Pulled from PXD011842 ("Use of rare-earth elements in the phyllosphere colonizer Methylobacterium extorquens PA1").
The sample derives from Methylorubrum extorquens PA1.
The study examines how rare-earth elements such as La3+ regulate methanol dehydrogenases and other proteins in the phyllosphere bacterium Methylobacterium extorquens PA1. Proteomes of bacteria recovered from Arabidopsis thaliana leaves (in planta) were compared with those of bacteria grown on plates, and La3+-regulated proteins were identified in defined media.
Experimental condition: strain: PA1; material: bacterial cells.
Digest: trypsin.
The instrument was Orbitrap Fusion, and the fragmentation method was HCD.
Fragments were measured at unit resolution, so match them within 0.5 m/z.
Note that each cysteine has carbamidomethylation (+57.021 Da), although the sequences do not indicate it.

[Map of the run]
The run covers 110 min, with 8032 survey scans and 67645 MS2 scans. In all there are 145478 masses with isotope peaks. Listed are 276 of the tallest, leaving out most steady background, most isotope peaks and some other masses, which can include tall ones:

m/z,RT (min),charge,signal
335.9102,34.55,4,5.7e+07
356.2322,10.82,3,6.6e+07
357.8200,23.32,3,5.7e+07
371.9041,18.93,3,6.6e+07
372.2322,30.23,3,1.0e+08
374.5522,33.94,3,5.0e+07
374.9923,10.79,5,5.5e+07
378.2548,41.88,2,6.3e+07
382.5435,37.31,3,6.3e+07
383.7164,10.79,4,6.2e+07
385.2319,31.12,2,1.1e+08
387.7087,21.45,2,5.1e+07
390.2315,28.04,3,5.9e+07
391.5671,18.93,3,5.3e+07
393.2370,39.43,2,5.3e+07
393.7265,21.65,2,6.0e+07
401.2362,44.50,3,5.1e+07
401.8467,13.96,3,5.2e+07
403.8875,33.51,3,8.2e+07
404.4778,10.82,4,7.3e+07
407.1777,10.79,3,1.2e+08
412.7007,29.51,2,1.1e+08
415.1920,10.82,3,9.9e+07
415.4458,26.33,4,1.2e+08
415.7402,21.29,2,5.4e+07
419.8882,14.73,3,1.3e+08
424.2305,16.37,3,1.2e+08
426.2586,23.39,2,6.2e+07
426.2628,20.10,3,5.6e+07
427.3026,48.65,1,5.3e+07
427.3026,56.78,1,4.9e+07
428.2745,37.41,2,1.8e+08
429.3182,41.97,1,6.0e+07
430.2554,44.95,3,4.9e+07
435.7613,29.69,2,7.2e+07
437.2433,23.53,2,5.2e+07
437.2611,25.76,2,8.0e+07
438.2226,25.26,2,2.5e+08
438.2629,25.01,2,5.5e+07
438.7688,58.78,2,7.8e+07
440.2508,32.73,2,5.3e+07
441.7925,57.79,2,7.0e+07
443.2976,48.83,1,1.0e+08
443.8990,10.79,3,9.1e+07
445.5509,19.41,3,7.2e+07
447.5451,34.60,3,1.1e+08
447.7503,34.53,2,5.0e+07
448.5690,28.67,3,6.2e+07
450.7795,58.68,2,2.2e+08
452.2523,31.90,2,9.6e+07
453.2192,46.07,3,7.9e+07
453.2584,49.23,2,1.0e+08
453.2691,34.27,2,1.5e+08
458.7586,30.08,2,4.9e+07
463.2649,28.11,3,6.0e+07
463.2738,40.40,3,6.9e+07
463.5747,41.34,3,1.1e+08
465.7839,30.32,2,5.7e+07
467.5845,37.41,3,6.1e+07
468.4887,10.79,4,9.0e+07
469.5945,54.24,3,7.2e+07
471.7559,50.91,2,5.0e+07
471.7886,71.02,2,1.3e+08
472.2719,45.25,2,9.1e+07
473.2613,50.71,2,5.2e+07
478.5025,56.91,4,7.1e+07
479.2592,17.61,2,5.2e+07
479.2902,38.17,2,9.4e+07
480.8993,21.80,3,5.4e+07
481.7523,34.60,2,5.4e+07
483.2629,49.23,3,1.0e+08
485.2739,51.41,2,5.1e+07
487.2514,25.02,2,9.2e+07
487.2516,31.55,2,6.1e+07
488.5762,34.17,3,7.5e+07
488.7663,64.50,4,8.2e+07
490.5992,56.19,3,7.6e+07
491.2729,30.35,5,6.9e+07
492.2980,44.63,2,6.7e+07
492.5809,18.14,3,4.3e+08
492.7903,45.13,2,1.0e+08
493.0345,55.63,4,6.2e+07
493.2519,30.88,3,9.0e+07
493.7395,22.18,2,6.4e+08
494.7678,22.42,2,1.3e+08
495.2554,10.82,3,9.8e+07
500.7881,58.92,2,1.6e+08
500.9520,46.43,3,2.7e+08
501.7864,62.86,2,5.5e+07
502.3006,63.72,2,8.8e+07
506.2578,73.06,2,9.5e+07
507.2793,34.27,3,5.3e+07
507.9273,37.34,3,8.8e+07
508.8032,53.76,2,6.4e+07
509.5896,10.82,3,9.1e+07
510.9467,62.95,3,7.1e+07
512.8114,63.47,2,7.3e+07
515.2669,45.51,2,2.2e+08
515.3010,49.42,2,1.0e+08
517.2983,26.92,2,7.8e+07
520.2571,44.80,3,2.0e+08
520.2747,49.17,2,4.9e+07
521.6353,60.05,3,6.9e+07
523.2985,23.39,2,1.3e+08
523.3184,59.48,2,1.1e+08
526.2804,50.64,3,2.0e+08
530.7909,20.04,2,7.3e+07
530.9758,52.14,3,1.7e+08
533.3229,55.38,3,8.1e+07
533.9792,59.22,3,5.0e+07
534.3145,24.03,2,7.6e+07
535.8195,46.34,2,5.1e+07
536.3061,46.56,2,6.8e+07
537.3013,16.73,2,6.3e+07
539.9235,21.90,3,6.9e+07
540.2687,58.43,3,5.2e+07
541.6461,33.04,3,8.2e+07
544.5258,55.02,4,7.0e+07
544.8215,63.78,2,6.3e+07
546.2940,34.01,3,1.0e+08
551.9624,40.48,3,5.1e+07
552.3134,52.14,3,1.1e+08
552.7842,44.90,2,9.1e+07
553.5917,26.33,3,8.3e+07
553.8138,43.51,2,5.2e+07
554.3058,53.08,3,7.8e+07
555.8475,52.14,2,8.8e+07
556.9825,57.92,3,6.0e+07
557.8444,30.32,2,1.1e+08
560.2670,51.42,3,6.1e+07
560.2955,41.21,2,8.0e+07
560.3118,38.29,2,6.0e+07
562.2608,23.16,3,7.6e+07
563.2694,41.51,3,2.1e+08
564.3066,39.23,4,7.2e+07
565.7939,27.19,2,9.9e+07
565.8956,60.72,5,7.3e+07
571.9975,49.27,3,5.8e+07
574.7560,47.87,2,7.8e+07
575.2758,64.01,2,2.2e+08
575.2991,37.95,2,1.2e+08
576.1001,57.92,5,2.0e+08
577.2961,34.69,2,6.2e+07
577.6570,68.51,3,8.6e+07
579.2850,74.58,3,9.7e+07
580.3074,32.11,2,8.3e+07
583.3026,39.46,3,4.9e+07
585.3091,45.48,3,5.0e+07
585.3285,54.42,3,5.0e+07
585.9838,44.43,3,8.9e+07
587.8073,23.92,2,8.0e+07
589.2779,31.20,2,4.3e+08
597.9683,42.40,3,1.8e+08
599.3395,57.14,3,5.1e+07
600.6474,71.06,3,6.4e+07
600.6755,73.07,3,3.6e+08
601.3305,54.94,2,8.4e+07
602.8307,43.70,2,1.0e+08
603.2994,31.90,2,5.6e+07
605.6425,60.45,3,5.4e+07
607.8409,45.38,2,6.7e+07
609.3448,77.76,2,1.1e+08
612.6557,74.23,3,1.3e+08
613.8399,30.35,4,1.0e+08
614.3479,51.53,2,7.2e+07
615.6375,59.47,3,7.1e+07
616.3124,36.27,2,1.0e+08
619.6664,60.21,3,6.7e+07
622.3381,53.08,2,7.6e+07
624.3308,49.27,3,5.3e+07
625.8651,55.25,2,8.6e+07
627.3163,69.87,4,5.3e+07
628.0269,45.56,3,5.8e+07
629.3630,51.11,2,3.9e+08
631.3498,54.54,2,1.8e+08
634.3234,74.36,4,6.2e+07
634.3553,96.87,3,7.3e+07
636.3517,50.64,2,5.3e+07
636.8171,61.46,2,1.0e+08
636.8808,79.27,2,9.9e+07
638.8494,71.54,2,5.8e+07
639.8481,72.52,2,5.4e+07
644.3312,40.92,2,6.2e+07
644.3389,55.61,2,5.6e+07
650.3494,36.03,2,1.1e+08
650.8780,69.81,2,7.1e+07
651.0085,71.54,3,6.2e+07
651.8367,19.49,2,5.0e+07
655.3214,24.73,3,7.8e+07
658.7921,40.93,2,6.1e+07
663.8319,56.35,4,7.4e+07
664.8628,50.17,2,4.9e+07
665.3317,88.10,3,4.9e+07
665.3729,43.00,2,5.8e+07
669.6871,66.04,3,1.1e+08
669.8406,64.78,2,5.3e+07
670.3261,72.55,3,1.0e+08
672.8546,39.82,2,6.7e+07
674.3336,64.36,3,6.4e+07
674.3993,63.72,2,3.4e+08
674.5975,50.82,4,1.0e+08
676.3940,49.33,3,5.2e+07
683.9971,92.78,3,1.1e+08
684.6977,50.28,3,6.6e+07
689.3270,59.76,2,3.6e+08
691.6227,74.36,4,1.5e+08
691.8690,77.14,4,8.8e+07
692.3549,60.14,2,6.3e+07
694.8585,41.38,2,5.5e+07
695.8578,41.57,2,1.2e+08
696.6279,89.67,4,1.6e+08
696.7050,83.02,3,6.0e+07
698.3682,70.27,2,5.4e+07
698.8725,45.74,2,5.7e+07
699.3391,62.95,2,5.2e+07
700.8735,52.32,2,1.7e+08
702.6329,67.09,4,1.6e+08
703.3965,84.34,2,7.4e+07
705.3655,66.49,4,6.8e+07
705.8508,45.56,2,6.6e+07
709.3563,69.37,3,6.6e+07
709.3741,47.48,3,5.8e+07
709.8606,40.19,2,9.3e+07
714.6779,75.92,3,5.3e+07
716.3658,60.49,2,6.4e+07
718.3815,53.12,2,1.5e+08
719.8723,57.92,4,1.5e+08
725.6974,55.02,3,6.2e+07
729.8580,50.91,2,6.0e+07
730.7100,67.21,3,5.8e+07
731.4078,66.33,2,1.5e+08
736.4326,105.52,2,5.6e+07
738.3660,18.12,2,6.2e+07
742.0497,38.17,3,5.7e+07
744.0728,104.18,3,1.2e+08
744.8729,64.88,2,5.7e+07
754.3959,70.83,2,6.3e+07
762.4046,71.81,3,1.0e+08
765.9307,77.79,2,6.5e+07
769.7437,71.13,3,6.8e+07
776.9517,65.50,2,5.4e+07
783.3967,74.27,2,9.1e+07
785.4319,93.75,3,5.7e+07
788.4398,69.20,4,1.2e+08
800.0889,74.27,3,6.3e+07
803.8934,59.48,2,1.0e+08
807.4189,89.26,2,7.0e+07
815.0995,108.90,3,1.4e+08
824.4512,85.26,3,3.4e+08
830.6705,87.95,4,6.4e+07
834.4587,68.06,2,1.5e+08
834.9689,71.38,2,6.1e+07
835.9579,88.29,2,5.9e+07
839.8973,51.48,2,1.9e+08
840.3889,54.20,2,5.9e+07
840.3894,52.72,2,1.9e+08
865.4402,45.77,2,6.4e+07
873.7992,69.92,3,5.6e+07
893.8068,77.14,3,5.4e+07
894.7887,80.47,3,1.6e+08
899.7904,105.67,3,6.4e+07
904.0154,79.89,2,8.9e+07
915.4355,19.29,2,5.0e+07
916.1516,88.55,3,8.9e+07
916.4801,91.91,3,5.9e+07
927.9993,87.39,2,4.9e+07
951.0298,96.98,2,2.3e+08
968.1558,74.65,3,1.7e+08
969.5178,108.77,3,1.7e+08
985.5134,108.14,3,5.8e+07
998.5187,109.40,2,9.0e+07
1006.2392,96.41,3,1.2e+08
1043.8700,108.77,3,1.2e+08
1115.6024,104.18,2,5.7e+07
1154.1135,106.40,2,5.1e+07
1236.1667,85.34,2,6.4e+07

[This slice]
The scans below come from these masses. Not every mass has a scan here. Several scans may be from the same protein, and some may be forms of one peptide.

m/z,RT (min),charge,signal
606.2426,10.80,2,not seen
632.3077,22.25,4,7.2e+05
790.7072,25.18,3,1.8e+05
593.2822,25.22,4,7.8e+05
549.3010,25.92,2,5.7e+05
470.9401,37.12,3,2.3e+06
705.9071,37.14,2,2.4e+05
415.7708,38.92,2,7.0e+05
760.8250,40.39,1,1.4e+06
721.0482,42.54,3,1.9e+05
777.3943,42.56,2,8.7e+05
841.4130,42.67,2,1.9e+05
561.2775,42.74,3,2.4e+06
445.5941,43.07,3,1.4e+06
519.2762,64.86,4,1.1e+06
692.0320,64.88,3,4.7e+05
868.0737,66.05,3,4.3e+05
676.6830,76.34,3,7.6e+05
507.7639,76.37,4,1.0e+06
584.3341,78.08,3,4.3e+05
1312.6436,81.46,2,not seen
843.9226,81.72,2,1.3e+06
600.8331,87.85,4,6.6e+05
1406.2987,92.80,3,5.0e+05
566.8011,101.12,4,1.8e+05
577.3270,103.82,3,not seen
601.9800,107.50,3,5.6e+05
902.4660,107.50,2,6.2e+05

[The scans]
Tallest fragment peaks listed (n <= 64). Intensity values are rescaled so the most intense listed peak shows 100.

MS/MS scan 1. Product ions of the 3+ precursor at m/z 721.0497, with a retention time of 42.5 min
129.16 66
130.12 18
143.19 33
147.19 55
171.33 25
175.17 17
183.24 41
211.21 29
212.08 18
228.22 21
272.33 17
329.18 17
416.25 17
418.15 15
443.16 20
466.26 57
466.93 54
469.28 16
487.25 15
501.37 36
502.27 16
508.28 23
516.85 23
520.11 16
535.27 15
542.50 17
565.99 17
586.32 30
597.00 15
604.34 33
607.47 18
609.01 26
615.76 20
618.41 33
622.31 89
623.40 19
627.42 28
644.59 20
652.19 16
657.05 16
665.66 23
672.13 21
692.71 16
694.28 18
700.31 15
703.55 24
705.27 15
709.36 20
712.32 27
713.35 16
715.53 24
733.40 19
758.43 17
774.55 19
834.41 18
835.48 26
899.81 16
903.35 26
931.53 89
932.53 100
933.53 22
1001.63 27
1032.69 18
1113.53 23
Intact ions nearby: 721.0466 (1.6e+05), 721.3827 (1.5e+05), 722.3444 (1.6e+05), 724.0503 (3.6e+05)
Best match: LKMQGSEQVQTPIVSSTTAR - confident, 99%
From: LPS-assembly lipoprotein (TK0001_4413, A0A2N9AUK3, Methylorubrum extorquens)
Assigned peaks: y1 = 175.17 | y2-H2O = 228.22 | y3-H2O = 329.18 | y9 2+ = 466.26 | b4 = 501.37 | b4 13C = 502.27 | y10 2+ = 516.85 | y5 = 535.27 | b11 2+ = 615.76 | y6 = 622.31 | y6 13C = 623.40 | b6-H2O = 627.42 | y13 2+ = 694.28 | b7 = 774.55 | y8 = 834.41 | y9 = 931.53 | b9 = 1001.63 | y10 = 1032.69

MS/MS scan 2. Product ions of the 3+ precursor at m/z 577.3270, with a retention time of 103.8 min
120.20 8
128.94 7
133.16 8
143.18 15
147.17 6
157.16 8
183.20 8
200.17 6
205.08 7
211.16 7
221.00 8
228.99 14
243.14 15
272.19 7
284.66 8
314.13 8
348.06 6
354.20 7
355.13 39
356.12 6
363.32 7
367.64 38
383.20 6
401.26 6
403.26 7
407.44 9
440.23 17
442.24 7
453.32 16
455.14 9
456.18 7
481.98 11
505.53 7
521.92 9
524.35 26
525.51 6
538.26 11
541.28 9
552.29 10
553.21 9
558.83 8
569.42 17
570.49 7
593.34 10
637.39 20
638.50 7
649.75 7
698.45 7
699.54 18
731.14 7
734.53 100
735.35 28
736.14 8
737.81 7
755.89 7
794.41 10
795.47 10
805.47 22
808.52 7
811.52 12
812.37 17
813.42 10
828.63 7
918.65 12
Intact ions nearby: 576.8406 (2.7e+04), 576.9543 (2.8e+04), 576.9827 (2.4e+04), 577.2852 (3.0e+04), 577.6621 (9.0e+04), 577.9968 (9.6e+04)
Best match: GLQTGIIEIAPLAFMR - fairly confident, 90%
From: PhoH-like protein (ybeZ, A0A2N9AP38, Methylorubrum extorquens)
Assigned peaks: imm F = 120.20 | a2 = 143.18 | y1-H2O = 157.16 | y6 2+ = 367.64 | b4-NH3 = 383.20 | y7 2+ = 403.26 | b5-NH3 = 440.23 | y3 = 453.32 | y4 = 524.35 | y4 13C = 525.51 | b6-H2O = 552.29 | y5 = 637.39 | y5 13C = 638.50 | y6 = 734.53 | y6 13C = 735.35 | y7 = 805.47 | y8 = 918.65

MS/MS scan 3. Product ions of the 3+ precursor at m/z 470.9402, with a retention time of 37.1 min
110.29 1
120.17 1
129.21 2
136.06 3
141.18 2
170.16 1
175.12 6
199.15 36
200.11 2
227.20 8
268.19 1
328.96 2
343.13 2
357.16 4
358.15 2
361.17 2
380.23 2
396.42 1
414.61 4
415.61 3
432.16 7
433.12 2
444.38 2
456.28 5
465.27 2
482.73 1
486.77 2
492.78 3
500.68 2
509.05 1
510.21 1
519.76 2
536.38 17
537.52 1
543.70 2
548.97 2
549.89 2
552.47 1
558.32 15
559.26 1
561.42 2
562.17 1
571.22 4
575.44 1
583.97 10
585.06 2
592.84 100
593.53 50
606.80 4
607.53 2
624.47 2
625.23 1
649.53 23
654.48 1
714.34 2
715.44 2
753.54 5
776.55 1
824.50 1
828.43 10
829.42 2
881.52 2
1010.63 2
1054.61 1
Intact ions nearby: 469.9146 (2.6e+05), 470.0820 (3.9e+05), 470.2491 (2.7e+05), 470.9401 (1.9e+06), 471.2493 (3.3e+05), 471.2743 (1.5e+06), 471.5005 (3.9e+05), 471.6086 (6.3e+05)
Best match: LILSRPAVEAGER - confident, 99%
From: PhoH-like protein (ybeZ, A0A2N9AP38, Methylorubrum extorquens)
Assigned peaks: y1 = 175.12 | a2 = 199.15 | b2 = 227.20 | y3-H2O = 343.13 | y7-H2O 2+ = 357.16 | y8 2+ = 414.61 | y4 = 432.16 | y4 13C = 433.12 | y9 2+ = 492.78 | y10 2+ = 536.38 | y5 = 561.42 | y11-H2O 2+ = 583.97 | y11 2+ = 592.84 | y12 2+ = 649.53 | y7-NH3 = 714.34 | y8 = 828.43 | y8 13C = 829.42

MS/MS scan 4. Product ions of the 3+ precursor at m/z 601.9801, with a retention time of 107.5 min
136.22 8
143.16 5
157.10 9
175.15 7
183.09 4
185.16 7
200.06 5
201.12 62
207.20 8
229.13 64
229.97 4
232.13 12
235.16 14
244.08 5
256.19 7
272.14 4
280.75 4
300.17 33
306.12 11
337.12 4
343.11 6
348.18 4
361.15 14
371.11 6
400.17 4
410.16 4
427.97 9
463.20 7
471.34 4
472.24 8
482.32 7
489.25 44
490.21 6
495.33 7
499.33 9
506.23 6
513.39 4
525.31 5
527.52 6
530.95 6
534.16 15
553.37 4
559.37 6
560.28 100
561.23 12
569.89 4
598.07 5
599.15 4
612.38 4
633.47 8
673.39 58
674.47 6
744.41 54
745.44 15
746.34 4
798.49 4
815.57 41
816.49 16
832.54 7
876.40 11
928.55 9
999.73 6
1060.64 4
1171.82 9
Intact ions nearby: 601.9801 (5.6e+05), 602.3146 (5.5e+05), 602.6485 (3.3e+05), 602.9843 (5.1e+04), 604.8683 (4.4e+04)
Best match: DLAYAVGDALAALAQEGR - confident, 99%
From: Transporter substrate-binding domain-containing protein (KEC54_07700, A0AAX3WLI3, Methylorubrum extorquens)
Assigned peaks: imm Y = 136.22 | y1-H2O = 157.10 | y1 = 175.15 | a2 = 201.12 | b2 = 229.13 | y2 = 232.13 | a3 = 272.14 | y5 2+ = 280.75 | b3 = 300.17 | y3-H2O = 343.11 | y3 = 361.15 | b4 = 463.20 | y4-H2O = 471.34 | y4-NH3 = 472.24 | y4 = 489.25 | y4 13C = 490.21 | b10 2+ = 495.33 | a5 = 506.23 | b11 2+ = 530.95 | b5 = 534.16 | y5 = 560.28 | y5 13C = 561.23 | b6 = 633.47 | y6 = 673.39 | y6 13C = 674.47 | y7 = 744.41 | y7 13C = 745.44 | y8-NH3 = 798.49 | b17 2+ or y8 = 815.57 | b9 = 876.40 | y9 = 928.55 | b11 = 1060.64

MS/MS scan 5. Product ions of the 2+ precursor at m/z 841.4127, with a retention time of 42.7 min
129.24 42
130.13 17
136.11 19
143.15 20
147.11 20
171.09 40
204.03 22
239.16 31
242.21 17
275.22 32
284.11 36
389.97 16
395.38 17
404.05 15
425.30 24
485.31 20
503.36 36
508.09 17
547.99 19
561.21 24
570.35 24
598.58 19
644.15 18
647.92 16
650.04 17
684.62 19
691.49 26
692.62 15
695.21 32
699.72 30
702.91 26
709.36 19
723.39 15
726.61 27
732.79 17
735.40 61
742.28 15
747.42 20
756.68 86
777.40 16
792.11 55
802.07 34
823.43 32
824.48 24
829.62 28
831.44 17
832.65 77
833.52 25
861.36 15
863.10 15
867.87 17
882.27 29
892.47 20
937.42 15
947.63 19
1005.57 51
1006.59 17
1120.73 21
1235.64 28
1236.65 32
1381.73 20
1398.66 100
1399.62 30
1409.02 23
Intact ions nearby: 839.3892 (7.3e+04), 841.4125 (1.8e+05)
Best match: VAIYDDNRPFSEAGK - confident, 99%
From: Transporter substrate-binding domain-containing protein (KEC54_07700, A0AAX3WLI3, Methylorubrum extorquens)
Assigned peaks: imm Y = 136.11 | a2 = 143.15 | y1 = 147.11 | b2 = 171.09 | y2 = 204.03 | y3 = 275.22 | b3 = 284.11 | y9 2+ = 503.36 | y12 2+ = 699.72 | y7 = 735.40 | y13-H2O 2+ = 747.42 | y13 2+ = 756.68 | y14 2+ = 792.11 | parent-H2O 2+ = 832.65 | b8 = 947.63 | y9 = 1005.57 | y9 13C = 1006.59 | y11 = 1235.64 | y12 = 1398.66 | y12 13C = 1399.62

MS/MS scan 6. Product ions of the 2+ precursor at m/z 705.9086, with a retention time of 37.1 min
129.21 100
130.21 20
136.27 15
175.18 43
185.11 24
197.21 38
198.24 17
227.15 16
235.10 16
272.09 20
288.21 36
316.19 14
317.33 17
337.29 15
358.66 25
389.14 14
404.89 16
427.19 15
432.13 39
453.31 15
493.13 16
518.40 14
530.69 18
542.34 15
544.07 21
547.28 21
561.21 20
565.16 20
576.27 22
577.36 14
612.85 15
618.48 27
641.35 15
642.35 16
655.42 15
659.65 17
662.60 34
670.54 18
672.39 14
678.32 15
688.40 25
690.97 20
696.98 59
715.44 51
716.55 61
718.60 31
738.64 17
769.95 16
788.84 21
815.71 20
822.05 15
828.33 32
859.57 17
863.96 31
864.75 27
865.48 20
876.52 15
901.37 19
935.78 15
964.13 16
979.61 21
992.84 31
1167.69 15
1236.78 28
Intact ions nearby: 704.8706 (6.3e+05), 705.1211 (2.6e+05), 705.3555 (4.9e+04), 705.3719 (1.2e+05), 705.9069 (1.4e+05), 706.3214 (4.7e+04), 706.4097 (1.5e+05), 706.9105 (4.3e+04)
The same neutral mass as scan 3, in a different charge state and at about the same time. Shared peaks include scan 3's b2, y1, y4, y5 and y8.
Best match: LILSRPAVEAGER - fairly confident, 95%
From: PhoH-like protein (ybeZ, A0A2N9AP38, Methylorubrum extorquens)
Assigned peaks: y1 = 175.18 | b2 = 227.15 | b4 = 427.19 | y4 = 432.13 | y5 = 561.21 | y6-H2O = 642.35 | parent-H2O 2+ = 696.98 | y8 = 828.33 | b9 = 979.61 | y11-NH3 = 1167.69 | b12 = 1236.78

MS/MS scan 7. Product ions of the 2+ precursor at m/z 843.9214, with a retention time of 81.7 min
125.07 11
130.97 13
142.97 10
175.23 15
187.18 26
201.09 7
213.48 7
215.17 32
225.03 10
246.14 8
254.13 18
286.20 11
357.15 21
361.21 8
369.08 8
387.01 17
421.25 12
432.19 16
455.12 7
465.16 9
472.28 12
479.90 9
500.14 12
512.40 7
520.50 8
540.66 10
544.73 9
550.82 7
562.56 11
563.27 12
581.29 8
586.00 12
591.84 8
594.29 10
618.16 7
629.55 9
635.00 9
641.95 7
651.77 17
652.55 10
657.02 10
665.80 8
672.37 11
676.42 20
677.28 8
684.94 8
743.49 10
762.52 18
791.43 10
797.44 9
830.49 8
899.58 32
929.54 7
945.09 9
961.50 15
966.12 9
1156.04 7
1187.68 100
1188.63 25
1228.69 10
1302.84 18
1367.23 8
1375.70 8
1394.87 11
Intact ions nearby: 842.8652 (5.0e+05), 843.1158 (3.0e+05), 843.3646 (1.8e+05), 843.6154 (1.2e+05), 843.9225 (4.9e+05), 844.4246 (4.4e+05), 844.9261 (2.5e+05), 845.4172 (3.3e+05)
Best match: LTGLDPEGLDLMAGER - confident, 99%
From: Pyridoxamine 5'-phosphate oxidase-related FMN-binding (Mchl_1401, B7KR77, Methylorubrum extorquens)
Assigned peaks: y1 = 175.23 | a2 = 187.18 | b2 = 215.17 | b3-H2O = 254.13 | y2-H2O = 286.20 | a4 = 357.15 | y3 = 361.21 | y4 = 432.19 | a5 or y9-H2O 2+ = 472.28 | b5 = 500.14 | y5 = 563.27 | y11 2+ = 594.29 | y12 2+ = 651.77 | y6 = 676.42 | y6 13C = 677.28 | y7 = 791.43 | y9 = 961.50 | y11 = 1187.68 | y11 13C = 1188.63 | y12 = 1302.84

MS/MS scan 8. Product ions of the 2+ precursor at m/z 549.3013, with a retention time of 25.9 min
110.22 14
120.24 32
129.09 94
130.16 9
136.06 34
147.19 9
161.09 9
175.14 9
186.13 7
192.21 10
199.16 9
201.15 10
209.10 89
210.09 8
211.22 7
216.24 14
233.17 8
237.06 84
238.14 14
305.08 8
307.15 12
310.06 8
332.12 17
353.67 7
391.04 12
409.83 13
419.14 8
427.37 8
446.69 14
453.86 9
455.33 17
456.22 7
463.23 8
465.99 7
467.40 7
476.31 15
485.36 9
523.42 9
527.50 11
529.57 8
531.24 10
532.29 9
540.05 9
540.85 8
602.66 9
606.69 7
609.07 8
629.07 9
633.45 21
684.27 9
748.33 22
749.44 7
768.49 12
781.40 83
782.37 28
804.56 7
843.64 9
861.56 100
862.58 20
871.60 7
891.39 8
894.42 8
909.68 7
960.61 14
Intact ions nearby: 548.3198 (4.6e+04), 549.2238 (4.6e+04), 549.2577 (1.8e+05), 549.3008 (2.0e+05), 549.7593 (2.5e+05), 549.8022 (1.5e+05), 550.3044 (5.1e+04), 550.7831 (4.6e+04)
Best match: HVIDLGTGTGK - confident, 99%
From: ArsR family transcriptional regulator (KEC54_09185, A0AAX3WJE0, Methylorubrum extorquens)
Assigned peaks: y1-H2O = 129.09 | y1 = 147.19 | y2-H2O = 186.13 | a2 = 209.10 | b2 = 237.06 | y5 = 463.23 | b10 2+ = 476.31 | y7 = 633.45 | y8 = 748.33 | y8 13C = 749.44 | y9 = 861.56 | y9 13C = 862.58 | b9 = 894.42 | y10 = 960.61

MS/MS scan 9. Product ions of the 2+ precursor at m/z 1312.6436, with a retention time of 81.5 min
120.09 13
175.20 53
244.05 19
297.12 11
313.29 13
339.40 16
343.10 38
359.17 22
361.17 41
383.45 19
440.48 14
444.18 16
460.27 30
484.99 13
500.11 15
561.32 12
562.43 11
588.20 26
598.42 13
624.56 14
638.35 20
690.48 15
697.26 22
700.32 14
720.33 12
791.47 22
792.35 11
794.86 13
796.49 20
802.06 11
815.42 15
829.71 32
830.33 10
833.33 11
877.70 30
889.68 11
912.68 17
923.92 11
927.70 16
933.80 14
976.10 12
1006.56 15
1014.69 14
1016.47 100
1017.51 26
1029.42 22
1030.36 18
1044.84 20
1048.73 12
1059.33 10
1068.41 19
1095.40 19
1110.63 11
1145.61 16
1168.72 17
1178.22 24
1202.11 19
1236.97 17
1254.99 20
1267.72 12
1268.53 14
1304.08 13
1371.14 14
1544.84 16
Best match: unassigned

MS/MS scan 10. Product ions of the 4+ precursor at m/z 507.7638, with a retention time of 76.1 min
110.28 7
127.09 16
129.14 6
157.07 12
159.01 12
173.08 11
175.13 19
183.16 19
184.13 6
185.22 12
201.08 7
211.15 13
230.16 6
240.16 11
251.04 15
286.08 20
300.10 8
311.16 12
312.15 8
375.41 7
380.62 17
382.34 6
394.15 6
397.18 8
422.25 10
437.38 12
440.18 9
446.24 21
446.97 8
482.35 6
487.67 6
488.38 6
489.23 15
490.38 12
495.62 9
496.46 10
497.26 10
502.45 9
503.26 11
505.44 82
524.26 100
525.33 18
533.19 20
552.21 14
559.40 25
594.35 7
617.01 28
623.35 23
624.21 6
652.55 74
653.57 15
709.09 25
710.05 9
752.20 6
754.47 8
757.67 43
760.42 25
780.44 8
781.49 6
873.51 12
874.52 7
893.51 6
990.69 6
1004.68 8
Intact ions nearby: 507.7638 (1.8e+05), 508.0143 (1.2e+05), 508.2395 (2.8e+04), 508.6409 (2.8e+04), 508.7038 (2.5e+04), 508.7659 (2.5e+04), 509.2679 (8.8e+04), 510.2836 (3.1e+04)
Best match: GDLAGTPLADLMLHVPHDR - confident, 99%
From: Transporter substrate-binding domain-containing protein (KEC54_07700, A0AAX3WLI3, Methylorubrum extorquens)
Assigned peaks: b2 = 173.08 | y1 = 175.13 | b3 = 286.08 | y7 2+ = 437.38 | b6-H2O = 497.26 | y13 3+ = 505.44 | y4 = 524.26 | y4 13C = 525.33 | y9 2+ = 559.40 | b7-H2O = 594.35 | y10 2+ = 617.01 | y5 = 623.35 | y5 13C = 624.21 | y11 2+ = 652.55 | y12 2+ = 709.09 | y13 2+ = 757.67 | y6 = 760.42 | y7 = 873.51 | y7 13C = 874.52 | b10-H2O = 893.51

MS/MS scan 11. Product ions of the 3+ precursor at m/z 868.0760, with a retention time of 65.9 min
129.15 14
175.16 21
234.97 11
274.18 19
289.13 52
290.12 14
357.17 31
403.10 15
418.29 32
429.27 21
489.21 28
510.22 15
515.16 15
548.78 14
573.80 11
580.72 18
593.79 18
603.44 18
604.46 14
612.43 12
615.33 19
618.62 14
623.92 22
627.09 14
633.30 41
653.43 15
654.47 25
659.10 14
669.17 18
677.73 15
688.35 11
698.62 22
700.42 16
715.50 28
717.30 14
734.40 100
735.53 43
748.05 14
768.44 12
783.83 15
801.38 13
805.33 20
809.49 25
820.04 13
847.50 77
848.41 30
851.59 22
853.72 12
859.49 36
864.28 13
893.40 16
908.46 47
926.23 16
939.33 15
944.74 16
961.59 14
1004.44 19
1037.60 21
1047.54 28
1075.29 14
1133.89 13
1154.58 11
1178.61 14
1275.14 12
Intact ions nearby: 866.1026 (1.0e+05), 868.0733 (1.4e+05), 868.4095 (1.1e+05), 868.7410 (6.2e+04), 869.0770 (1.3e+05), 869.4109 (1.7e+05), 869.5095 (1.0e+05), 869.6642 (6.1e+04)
Best match: DLEGHSVAVEGTSASDSLLMNAEGGR - fairly confident, 90%
From: Transporter substrate-binding domain-containing protein (KEC54_07700, A0AAX3WLI3, Methylorubrum extorquens)
Assigned peaks: y1 = 175.16 | y3 = 289.13 | y4 = 418.29 | y5 = 489.21 | y6 = 603.44 | y7 = 734.40 | y7 13C = 735.53 | b8 = 809.49 | y8 = 847.50 | y8 13C = 848.41 | b9 = 908.46 | b19-H2O 2+ = 926.23 | b10 = 1037.60 | y10 = 1047.54 | y24-H2O 2+ or b12-NH3 = 1178.61

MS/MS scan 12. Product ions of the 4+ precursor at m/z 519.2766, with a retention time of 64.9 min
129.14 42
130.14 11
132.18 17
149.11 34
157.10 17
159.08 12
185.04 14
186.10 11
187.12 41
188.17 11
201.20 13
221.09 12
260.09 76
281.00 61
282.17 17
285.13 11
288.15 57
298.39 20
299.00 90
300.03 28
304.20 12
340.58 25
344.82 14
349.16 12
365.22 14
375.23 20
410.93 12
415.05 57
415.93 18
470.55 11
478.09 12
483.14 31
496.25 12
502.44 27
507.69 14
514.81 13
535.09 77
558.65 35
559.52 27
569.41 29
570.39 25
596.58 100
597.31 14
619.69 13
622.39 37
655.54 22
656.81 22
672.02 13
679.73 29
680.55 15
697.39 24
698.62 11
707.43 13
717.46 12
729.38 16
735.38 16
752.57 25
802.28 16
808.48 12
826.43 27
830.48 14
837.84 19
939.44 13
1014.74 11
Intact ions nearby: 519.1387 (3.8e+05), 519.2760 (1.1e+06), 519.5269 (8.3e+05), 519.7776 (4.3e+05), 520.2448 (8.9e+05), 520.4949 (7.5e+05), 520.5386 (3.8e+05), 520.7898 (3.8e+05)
Best match: TWLAVGHAVSLLEQGHAER - confident, 99%
From: PhoH-like protein (ybeZ, A0A2N9AP38, Methylorubrum extorquens)
Assigned peaks: y1-H2O = 157.10 | imm W = 159.08 | a2 = 260.09 | b2 = 288.15 | y2 = 304.20 | y3 = 375.23 | y13 3+ = 483.14 | y15 3+ = 535.09 | y16 3+ = 558.65 | y5 = 569.41 | y17 3+ = 596.58 | y12 2+ = 655.54 | y6 = 697.39 | y14 2+ = 752.57 | y15 2+ = 802.28 | y7-H2O or a8 = 808.48 | y7 = 826.43 | y16 2+ = 837.84 | y8 = 939.44

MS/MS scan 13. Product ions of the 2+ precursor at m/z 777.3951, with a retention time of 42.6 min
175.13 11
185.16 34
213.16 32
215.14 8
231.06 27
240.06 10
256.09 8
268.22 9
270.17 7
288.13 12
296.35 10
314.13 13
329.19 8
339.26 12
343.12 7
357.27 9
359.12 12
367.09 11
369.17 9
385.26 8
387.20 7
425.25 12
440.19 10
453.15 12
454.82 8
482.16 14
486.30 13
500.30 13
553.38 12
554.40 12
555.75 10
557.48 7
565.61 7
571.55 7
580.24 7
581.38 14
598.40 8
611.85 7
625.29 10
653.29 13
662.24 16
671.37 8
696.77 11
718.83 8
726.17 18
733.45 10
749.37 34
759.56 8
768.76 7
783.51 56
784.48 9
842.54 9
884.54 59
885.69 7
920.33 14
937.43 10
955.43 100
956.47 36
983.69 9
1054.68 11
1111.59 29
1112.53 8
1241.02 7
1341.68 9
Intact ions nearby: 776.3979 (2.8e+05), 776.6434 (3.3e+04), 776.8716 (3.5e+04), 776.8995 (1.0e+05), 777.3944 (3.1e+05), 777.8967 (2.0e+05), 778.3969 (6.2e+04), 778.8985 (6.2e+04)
Best match: VLTEGVATGTATYDR - confident, 99%
From: LPS-assembly lipoprotein (TK0001_4413, A0A2N9AUK3, Methylorubrum extorquens)
Assigned peaks: y1 = 175.13 | a2 = 185.16 | b2 = 213.16 | b3-H2O = 296.35 | b3 = 314.13 | b4-H2O = 425.25 | y3 = 453.15 | b5-H2O = 482.16 | b5 = 500.30 | a6 = 571.55 | b6-H2O = 581.38 | y12-H2O 2+ = 611.85 | y5 = 625.29 | y13 2+ = 671.37 | y14-H2O 2+ = 718.83 | y6 = 726.17 | y7 = 783.51 | y7 13C = 784.48 | y8 = 884.54 | y8 13C = 885.69 | y9-H2O = 937.43 | y9 = 955.43 | y9 13C = 956.47 | y10 = 1054.68 | y11 = 1111.59 | y11 13C = 1112.53 | y13 = 1341.68

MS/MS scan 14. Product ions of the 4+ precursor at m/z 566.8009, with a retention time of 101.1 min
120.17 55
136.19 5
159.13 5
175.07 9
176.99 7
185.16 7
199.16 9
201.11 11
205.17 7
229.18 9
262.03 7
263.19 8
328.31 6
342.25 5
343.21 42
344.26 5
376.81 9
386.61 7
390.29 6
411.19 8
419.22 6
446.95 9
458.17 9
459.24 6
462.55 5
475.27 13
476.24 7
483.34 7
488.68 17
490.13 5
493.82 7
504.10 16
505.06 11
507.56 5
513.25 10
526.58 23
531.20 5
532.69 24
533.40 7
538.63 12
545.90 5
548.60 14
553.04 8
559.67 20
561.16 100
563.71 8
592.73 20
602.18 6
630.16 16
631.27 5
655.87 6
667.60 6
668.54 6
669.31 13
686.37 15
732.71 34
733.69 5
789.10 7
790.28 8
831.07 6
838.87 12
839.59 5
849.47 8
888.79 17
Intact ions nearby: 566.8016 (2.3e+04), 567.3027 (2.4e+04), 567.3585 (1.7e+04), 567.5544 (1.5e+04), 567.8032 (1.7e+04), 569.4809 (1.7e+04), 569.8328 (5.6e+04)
Best match: GGFDLVVLHQVLHYLDDPAR - confident, 99%
From: ArsR family transcriptional regulator (KEC54_09185, A0AAX3WJE0, Methylorubrum extorquens)
Assigned peaks: imm F = 120.17 | imm Y = 136.19 | y1 = 175.07 | y2-NH3 = 229.18 | b3 = 262.03 | y3 = 343.21 | y4 = 458.17 | y12 3+ = 488.68 | b5 = 490.13 | y13 3+ = 526.58 | y14 3+ = 559.67 | y16 3+ = 630.16 | y6-NH3 = 669.31 | y6 = 686.37 | y12 2+ = 732.71 | y13 2+ = 789.10 | b14 2+ = 790.28 | y14 2+ = 838.87 | y7 = 849.47

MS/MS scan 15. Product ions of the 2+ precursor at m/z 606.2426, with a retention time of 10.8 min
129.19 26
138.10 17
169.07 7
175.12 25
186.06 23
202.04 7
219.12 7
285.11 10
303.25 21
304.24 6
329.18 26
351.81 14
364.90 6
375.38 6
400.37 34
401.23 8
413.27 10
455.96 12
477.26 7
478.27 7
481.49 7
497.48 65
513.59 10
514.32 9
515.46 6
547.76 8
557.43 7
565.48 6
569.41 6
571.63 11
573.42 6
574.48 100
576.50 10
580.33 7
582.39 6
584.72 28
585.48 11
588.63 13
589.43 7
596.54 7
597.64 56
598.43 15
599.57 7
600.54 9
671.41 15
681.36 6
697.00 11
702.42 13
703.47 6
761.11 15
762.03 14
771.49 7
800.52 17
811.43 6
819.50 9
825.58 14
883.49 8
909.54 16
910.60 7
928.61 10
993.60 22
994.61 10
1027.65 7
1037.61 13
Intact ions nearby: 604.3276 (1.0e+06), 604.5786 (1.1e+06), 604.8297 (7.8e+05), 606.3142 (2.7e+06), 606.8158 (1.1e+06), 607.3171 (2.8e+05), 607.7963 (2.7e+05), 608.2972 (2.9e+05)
Best match: unidentified

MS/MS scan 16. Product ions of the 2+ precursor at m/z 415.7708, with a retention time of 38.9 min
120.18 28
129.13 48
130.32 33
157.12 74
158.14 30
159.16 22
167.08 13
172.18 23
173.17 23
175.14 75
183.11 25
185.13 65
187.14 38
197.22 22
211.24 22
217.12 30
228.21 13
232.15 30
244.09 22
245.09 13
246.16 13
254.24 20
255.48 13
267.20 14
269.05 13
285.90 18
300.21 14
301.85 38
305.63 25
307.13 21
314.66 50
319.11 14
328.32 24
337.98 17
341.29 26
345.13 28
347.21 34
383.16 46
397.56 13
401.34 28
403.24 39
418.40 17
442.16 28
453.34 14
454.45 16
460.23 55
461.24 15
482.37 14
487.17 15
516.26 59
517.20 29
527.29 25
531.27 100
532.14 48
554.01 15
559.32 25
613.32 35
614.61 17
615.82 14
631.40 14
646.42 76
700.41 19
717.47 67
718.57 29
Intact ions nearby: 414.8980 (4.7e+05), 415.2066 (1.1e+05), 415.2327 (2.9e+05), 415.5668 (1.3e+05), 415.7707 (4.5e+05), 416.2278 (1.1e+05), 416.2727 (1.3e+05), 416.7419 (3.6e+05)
Best match: IASVLTVK - confident, 99%
From: LPS-assembly lipoprotein (TK0001_4413, A0A2N9AUK3, Methylorubrum extorquens)
Assigned peaks: y1-H2O = 129.13 | a2 = 157.12 | b2-H2O = 167.08 | b2 = 185.13 | y2-H2O = 228.21 | a3 = 244.09 | y2 = 246.16 | b3-H2O = 254.24 | y3 = 347.21 | y4 = 460.23 | y4 13C = 461.24 | y5 = 559.32 | y6 = 646.42 | y7-NH3 = 700.41 | y7 = 717.47 | y7 13C = 718.57

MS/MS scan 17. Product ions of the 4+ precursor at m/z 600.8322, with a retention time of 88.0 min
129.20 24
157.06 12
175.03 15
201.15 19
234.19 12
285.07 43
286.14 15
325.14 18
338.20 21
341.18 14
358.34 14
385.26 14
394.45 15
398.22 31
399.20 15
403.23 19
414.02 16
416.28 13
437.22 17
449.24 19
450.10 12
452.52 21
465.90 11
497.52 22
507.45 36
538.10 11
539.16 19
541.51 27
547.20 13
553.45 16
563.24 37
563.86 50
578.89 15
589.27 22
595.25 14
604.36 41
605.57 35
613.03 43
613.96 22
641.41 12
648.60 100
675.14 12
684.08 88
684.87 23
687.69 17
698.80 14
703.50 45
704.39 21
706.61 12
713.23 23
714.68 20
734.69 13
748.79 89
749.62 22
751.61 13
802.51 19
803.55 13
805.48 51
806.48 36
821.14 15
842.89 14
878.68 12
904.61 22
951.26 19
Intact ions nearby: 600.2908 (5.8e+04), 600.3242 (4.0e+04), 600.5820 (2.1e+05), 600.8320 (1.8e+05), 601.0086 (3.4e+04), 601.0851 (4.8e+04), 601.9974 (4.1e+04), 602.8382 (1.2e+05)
Best match: SLHVPEAAVEAAVLDALGDRPIR with an M+1 precursor - confident, 99%
From: ArsR family transcriptional regulator (KEC54_09185, A0AAX3WJE0, Methylorubrum extorquens)
Assigned peaks: y1 = 175.03 | b2 = 201.15 | b3 = 338.20 | y3 = 385.26 | b8 2+ or y11-H2O 3+ = 403.23 | y7 2+ = 414.02 | b4 = 437.22 | y4 = 541.51 | y11 2+ = 613.03 | y12 2+ = 648.60 | y13 2+ = 684.08 | y14 2+ = 748.79 | b8 = 805.48 | b9 = 904.61

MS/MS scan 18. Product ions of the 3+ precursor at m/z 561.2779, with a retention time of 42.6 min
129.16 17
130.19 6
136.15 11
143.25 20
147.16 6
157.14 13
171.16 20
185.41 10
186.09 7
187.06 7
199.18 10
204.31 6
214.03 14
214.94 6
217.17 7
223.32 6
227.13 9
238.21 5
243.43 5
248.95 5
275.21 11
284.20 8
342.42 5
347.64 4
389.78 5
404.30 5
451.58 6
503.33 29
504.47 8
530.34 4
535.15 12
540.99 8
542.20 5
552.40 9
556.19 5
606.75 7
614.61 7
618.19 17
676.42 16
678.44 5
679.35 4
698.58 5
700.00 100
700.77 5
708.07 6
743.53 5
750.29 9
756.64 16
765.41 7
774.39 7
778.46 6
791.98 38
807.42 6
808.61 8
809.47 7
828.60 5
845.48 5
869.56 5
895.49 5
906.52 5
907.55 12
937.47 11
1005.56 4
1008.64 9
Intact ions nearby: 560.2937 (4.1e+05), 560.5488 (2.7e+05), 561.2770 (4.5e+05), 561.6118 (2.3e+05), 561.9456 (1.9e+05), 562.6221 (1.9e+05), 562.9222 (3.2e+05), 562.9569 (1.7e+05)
Same neutral mass as scan 5, at another charge and at about the same time. Recurring here: scan 5's y1, y2, y3, y9, y9 2+, y12 2+, y13 2+ and y14 2+.
Best match: VAIYDDNRPFSEAGK - confident, 99%
From: Transporter substrate-binding domain-containing protein (KEC54_07700, A0AAX3WLI3, Methylorubrum extorquens)
Assigned peaks: y1-H2O = 129.16 | imm Y = 136.15 | a2 = 143.25 | y1 = 147.16 | b2 = 171.16 | y2 = 204.31 | y3 = 275.21 | b3 = 284.20 | y4 = 404.30 | y9 2+ = 503.33 | y11 2+ = 618.19 | y12 2+ = 700.00 | y13 2+ = 756.64 | y14 2+ = 791.98 | y9 = 1005.56

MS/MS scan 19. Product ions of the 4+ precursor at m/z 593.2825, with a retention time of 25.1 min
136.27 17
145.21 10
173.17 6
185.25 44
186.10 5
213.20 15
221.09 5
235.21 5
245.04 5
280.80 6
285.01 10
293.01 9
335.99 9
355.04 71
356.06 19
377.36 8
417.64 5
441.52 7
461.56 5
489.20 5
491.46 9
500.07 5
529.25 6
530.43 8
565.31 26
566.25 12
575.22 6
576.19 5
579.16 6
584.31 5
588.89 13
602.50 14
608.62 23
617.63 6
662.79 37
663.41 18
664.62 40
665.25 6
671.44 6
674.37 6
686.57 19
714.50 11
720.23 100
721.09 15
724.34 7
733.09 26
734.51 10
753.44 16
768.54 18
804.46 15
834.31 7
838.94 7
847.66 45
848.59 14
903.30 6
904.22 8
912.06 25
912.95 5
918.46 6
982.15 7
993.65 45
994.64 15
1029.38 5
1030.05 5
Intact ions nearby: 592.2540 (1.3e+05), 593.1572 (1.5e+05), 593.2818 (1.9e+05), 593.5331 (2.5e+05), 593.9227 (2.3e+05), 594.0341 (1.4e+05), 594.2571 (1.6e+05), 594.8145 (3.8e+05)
Best match: IVTAYESAAHGEGESDRNPNPR - confident, 99%
From: PhoH-like protein (ybeZ, A0A2N9AP38, Methylorubrum extorquens)
Assigned peaks: imm Y = 136.27 | a2 = 185.25 | b2 = 213.20 | y6 2+ = 377.36 | b5-H2O or y15-H2O 3+ = 530.43 | y16 3+ = 565.31 | parent-H2O 4+ = 588.89 | y17 3+ = 608.62 | y18 3+ or b19 3+ = 662.79 | y12 2+ = 664.62 | y19 3+ = 686.57 | y20 3+ = 720.23 | y13 2+ = 733.09 | y6 = 753.44 | y14 2+ = 768.54 | y16 2+ = 847.66 | y17 2+ = 912.06 | y18 2+ = 993.65

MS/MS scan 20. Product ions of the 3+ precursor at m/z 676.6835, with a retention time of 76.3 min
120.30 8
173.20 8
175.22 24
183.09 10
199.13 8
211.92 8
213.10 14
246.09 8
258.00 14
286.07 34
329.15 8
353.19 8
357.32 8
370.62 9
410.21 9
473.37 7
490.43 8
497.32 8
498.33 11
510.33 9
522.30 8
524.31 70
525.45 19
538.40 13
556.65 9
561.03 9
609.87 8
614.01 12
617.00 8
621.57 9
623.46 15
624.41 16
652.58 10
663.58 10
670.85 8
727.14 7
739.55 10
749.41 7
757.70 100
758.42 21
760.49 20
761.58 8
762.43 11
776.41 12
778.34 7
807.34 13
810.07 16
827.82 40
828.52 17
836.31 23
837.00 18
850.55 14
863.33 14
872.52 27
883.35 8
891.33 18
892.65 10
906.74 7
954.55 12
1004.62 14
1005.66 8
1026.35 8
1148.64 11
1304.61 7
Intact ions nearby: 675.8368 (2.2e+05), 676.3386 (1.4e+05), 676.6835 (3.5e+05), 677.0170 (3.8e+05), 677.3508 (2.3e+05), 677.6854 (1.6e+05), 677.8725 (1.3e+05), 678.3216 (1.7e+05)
The same neutral mass as scan 10, at another charge and at about the same time. The peaks in common include that scan's b3, y1, y4, y5, y6, y10 2+, y11 2+ and y13 2+.
Best match: GDLAGTPLADLMLHVPHDR - confident, 99%
From: Transporter substrate-binding domain-containing protein (KEC54_07700, A0AAX3WLI3, Methylorubrum extorquens)
Assigned peaks: b2 = 173.20 | y1 = 175.22 | b3 = 286.07 | b4 = 357.32 | y12 3+ = 473.37 | b6-H2O = 497.32 | y4 = 524.31 | y4 13C = 525.45 | y10 2+ = 617.00 | y5 = 623.46 | y11 2+ = 652.58 | parent-H2O 3+ = 670.85 | y13 2+ = 757.70 | y6 = 760.49 | y6 13C = 761.58 | y8 = 1004.62 | y8 13C = 1005.66

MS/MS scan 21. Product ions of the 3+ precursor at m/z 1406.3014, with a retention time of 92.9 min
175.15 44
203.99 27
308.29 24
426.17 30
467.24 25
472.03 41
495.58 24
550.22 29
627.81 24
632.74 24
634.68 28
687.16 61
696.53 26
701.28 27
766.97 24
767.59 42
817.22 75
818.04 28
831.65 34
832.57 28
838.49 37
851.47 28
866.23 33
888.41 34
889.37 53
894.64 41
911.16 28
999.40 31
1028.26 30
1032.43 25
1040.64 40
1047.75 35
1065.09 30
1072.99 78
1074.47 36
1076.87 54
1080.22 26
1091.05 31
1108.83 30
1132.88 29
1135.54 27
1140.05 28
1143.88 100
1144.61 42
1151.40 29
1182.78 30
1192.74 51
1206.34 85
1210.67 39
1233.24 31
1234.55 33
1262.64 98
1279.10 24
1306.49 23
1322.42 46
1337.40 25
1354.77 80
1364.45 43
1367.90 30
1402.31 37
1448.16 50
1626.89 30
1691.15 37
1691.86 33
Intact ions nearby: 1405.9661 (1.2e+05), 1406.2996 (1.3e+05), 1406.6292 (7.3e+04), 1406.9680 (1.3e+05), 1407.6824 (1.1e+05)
Best match: unknown

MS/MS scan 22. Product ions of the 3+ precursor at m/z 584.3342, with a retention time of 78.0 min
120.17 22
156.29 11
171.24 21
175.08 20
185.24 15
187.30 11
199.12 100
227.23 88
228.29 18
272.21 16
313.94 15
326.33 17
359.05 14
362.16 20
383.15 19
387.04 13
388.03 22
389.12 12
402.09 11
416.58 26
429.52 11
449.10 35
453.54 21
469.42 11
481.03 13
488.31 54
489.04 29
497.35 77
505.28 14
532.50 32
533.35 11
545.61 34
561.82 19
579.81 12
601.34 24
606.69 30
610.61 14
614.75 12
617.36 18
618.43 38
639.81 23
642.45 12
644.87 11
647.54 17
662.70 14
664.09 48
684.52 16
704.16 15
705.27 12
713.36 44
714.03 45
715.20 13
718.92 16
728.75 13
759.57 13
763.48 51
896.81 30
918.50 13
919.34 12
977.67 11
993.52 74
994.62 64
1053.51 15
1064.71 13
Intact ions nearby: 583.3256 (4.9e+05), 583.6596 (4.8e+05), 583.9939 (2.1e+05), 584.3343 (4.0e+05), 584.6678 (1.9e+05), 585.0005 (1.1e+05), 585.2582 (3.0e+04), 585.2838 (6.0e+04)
Best match: LLVVDFAPHTLEQLR - confident, 99%
From: ArsR family transcriptional regulator (KEC54_09185, A0AAX3WJE0, Methylorubrum extorquens)
Assigned peaks: imm F = 120.17 | b2 = 227.23 | b3 or y8-H2O 3+ = 326.33 | y3 = 416.58 | y7 2+ = 449.10 | y4 = 545.61 | y10 2+ = 606.69 | y11 2+ = 664.09 | y12 2+ = 713.36 | y6 = 759.57 | y7 = 896.81 | y9 = 1064.71

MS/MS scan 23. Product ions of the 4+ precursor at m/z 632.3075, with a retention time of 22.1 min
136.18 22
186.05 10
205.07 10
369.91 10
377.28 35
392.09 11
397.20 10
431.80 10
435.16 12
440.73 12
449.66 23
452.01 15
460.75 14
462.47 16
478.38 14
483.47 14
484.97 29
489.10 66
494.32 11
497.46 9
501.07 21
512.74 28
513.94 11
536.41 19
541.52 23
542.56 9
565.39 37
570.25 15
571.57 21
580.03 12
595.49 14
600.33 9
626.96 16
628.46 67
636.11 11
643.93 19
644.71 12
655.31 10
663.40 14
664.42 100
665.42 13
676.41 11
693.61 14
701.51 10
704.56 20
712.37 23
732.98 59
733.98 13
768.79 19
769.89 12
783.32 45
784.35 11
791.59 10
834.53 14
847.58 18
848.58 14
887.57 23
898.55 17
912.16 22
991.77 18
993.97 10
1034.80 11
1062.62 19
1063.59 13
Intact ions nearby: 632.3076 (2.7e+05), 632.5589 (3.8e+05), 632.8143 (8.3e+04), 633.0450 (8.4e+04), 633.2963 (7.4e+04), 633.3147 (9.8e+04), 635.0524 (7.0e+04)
Against scan 19, this peptide measures about 156.10 Da heavier. Recurring here: that scan's y6 2+, y12 2+, y13 2+, y14 2+, y16 2+, y16 3+ and y17 2+.
Best match: RIVTAYESAAHGEGESDRNPNPR - confident, 99%
From: PhoH-like protein (ybeZ, A0A2N9AP38, Methylorubrum extorquens)
Assigned peaks: imm Y = 136.18 | y6 2+ = 377.28 | y8 2+ = 478.38 | y4 = 483.47 | y13 3+ = 489.10 | b5 = 541.52 | b5 13C = 542.56 | y16 3+ = 565.39 | y10 2+ = 571.57 | b11 2+ = 600.33 | y11 2+ = 636.11 | y12 2+ = 664.42 | b13 2+ = 693.61 | b6 = 704.56 | y13 2+ = 732.98 | y14 2+ = 768.79 | y16 2+ = 847.58 | b17 2+ = 887.57 | y17 2+ = 912.16 | b9 = 991.77 | b10 = 1062.62 | b10 13C = 1063.59

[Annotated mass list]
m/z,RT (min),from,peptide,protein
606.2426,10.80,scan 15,no label,-
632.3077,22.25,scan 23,RIVTAYESAAHGEGESDRNPNPR,ybeZ
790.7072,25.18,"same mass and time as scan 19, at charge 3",IVTAYESAAHGEGESDRNPNPR,ybeZ
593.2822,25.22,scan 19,IVTAYESAAHGEGESDRNPNPR,ybeZ
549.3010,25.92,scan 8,HVIDLGTGTGK,ArsR family transcriptional regulator (A0AAX3WJE0)
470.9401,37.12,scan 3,LILSRPAVEAGER,ybeZ
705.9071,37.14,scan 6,LILSRPAVEAGER,ybeZ
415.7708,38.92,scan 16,IASVLTVK,LPS-assembly lipoprotein (A0A2N9AUK3)
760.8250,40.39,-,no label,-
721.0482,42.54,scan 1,LKMQGSEQVQTPIVSSTTAR,LPS-assembly lipoprotein (A0A2N9AUK3)
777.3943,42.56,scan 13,VLTEGVATGTATYDR,LPS-assembly lipoprotein (A0A2N9AUK3)
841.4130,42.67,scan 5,VAIYDDNRPFSEAGK,Transporter substrate-binding domain-containing protein (A0AAX3WLI3)
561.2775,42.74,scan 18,VAIYDDNRPFSEAGK,Transporter substrate-binding domain-containing protein (A0AAX3WLI3)
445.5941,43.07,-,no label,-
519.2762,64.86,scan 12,TWLAVGHAVSLLEQGHAER,ybeZ
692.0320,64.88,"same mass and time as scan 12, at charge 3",TWLAVGHAVSLLEQGHAER,ybeZ
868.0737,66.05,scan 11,DLEGHSVAVEGTSASDSLLMNAEGGR,Transporter substrate-binding domain-containing protein (A0AAX3WLI3)
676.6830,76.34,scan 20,GDLAGTPLADLMLHVPHDR,Transporter substrate-binding domain-containing protein (A0AAX3WLI3)
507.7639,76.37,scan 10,GDLAGTPLADLMLHVPHDR,Transporter substrate-binding domain-containing protein (A0AAX3WLI3)
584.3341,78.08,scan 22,LLVVDFAPHTLEQLR,ArsR family transcriptional regulator (A0AAX3WJE0)
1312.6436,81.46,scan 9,no label,-
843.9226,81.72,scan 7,LTGLDPEGLDLMAGER,Pyridoxamine 5'-phosphate oxidase-related FMN-binding (B7KR77)
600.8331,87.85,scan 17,SLHVPEAAVEAAVLDALGDRPIR with an M+1 precursor,ArsR family transcriptional regulator (A0AAX3WJE0)
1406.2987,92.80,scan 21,no label,-
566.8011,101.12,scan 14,GGFDLVVLHQVLHYLDDPAR,ArsR family transcriptional regulator (A0AAX3WJE0)
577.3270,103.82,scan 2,GLQTGIIEIAPLAFMR,ybeZ
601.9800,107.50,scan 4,DLAYAVGDALAALAQEGR,Transporter substrate-binding domain-containing protein (A0AAX3WLI3)
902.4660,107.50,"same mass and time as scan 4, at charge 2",DLAYAVGDALAALAQEGR,Transporter substrate-binding domain-containing protein (A0AAX3WLI3)

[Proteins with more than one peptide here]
- Scans 1, 13 and 16: 3 peptides of LPS-assembly lipoprotein (TK0001_4413, A0A2N9AUK3, Methylorubrum extorquens). These scans cover residues 93-112, 134-148 and 178-185 of its 188 residues.
- Scans 2, 3, 6, 12, 19 and 23: 5 peptides of PhoH-like protein (ybeZ, A0A2N9AP38, Methylorubrum extorquens). These scans cover residues 175-206, 241-256 and 341-363 of its 368 residues.
- Scans 4, 5, 10, 11, 18 and 20: 4 peptides of Transporter substrate-binding domain-containing protein (KEC54_07700, A0AAX3WLI3, Methylorubrum extorquens). These scans cover residues 42-56, 100-118, 155-180 and 254-271 of its 289 residues.
- Scans 8, 14, 17 and 22: 4 peptides of ArsR family transcriptional regulator (KEC54_09185, A0AAX3WJE0, Methylorubrum extorquens). These scans cover residues 143-176, 228-247 and 262-276 of its 349 residues.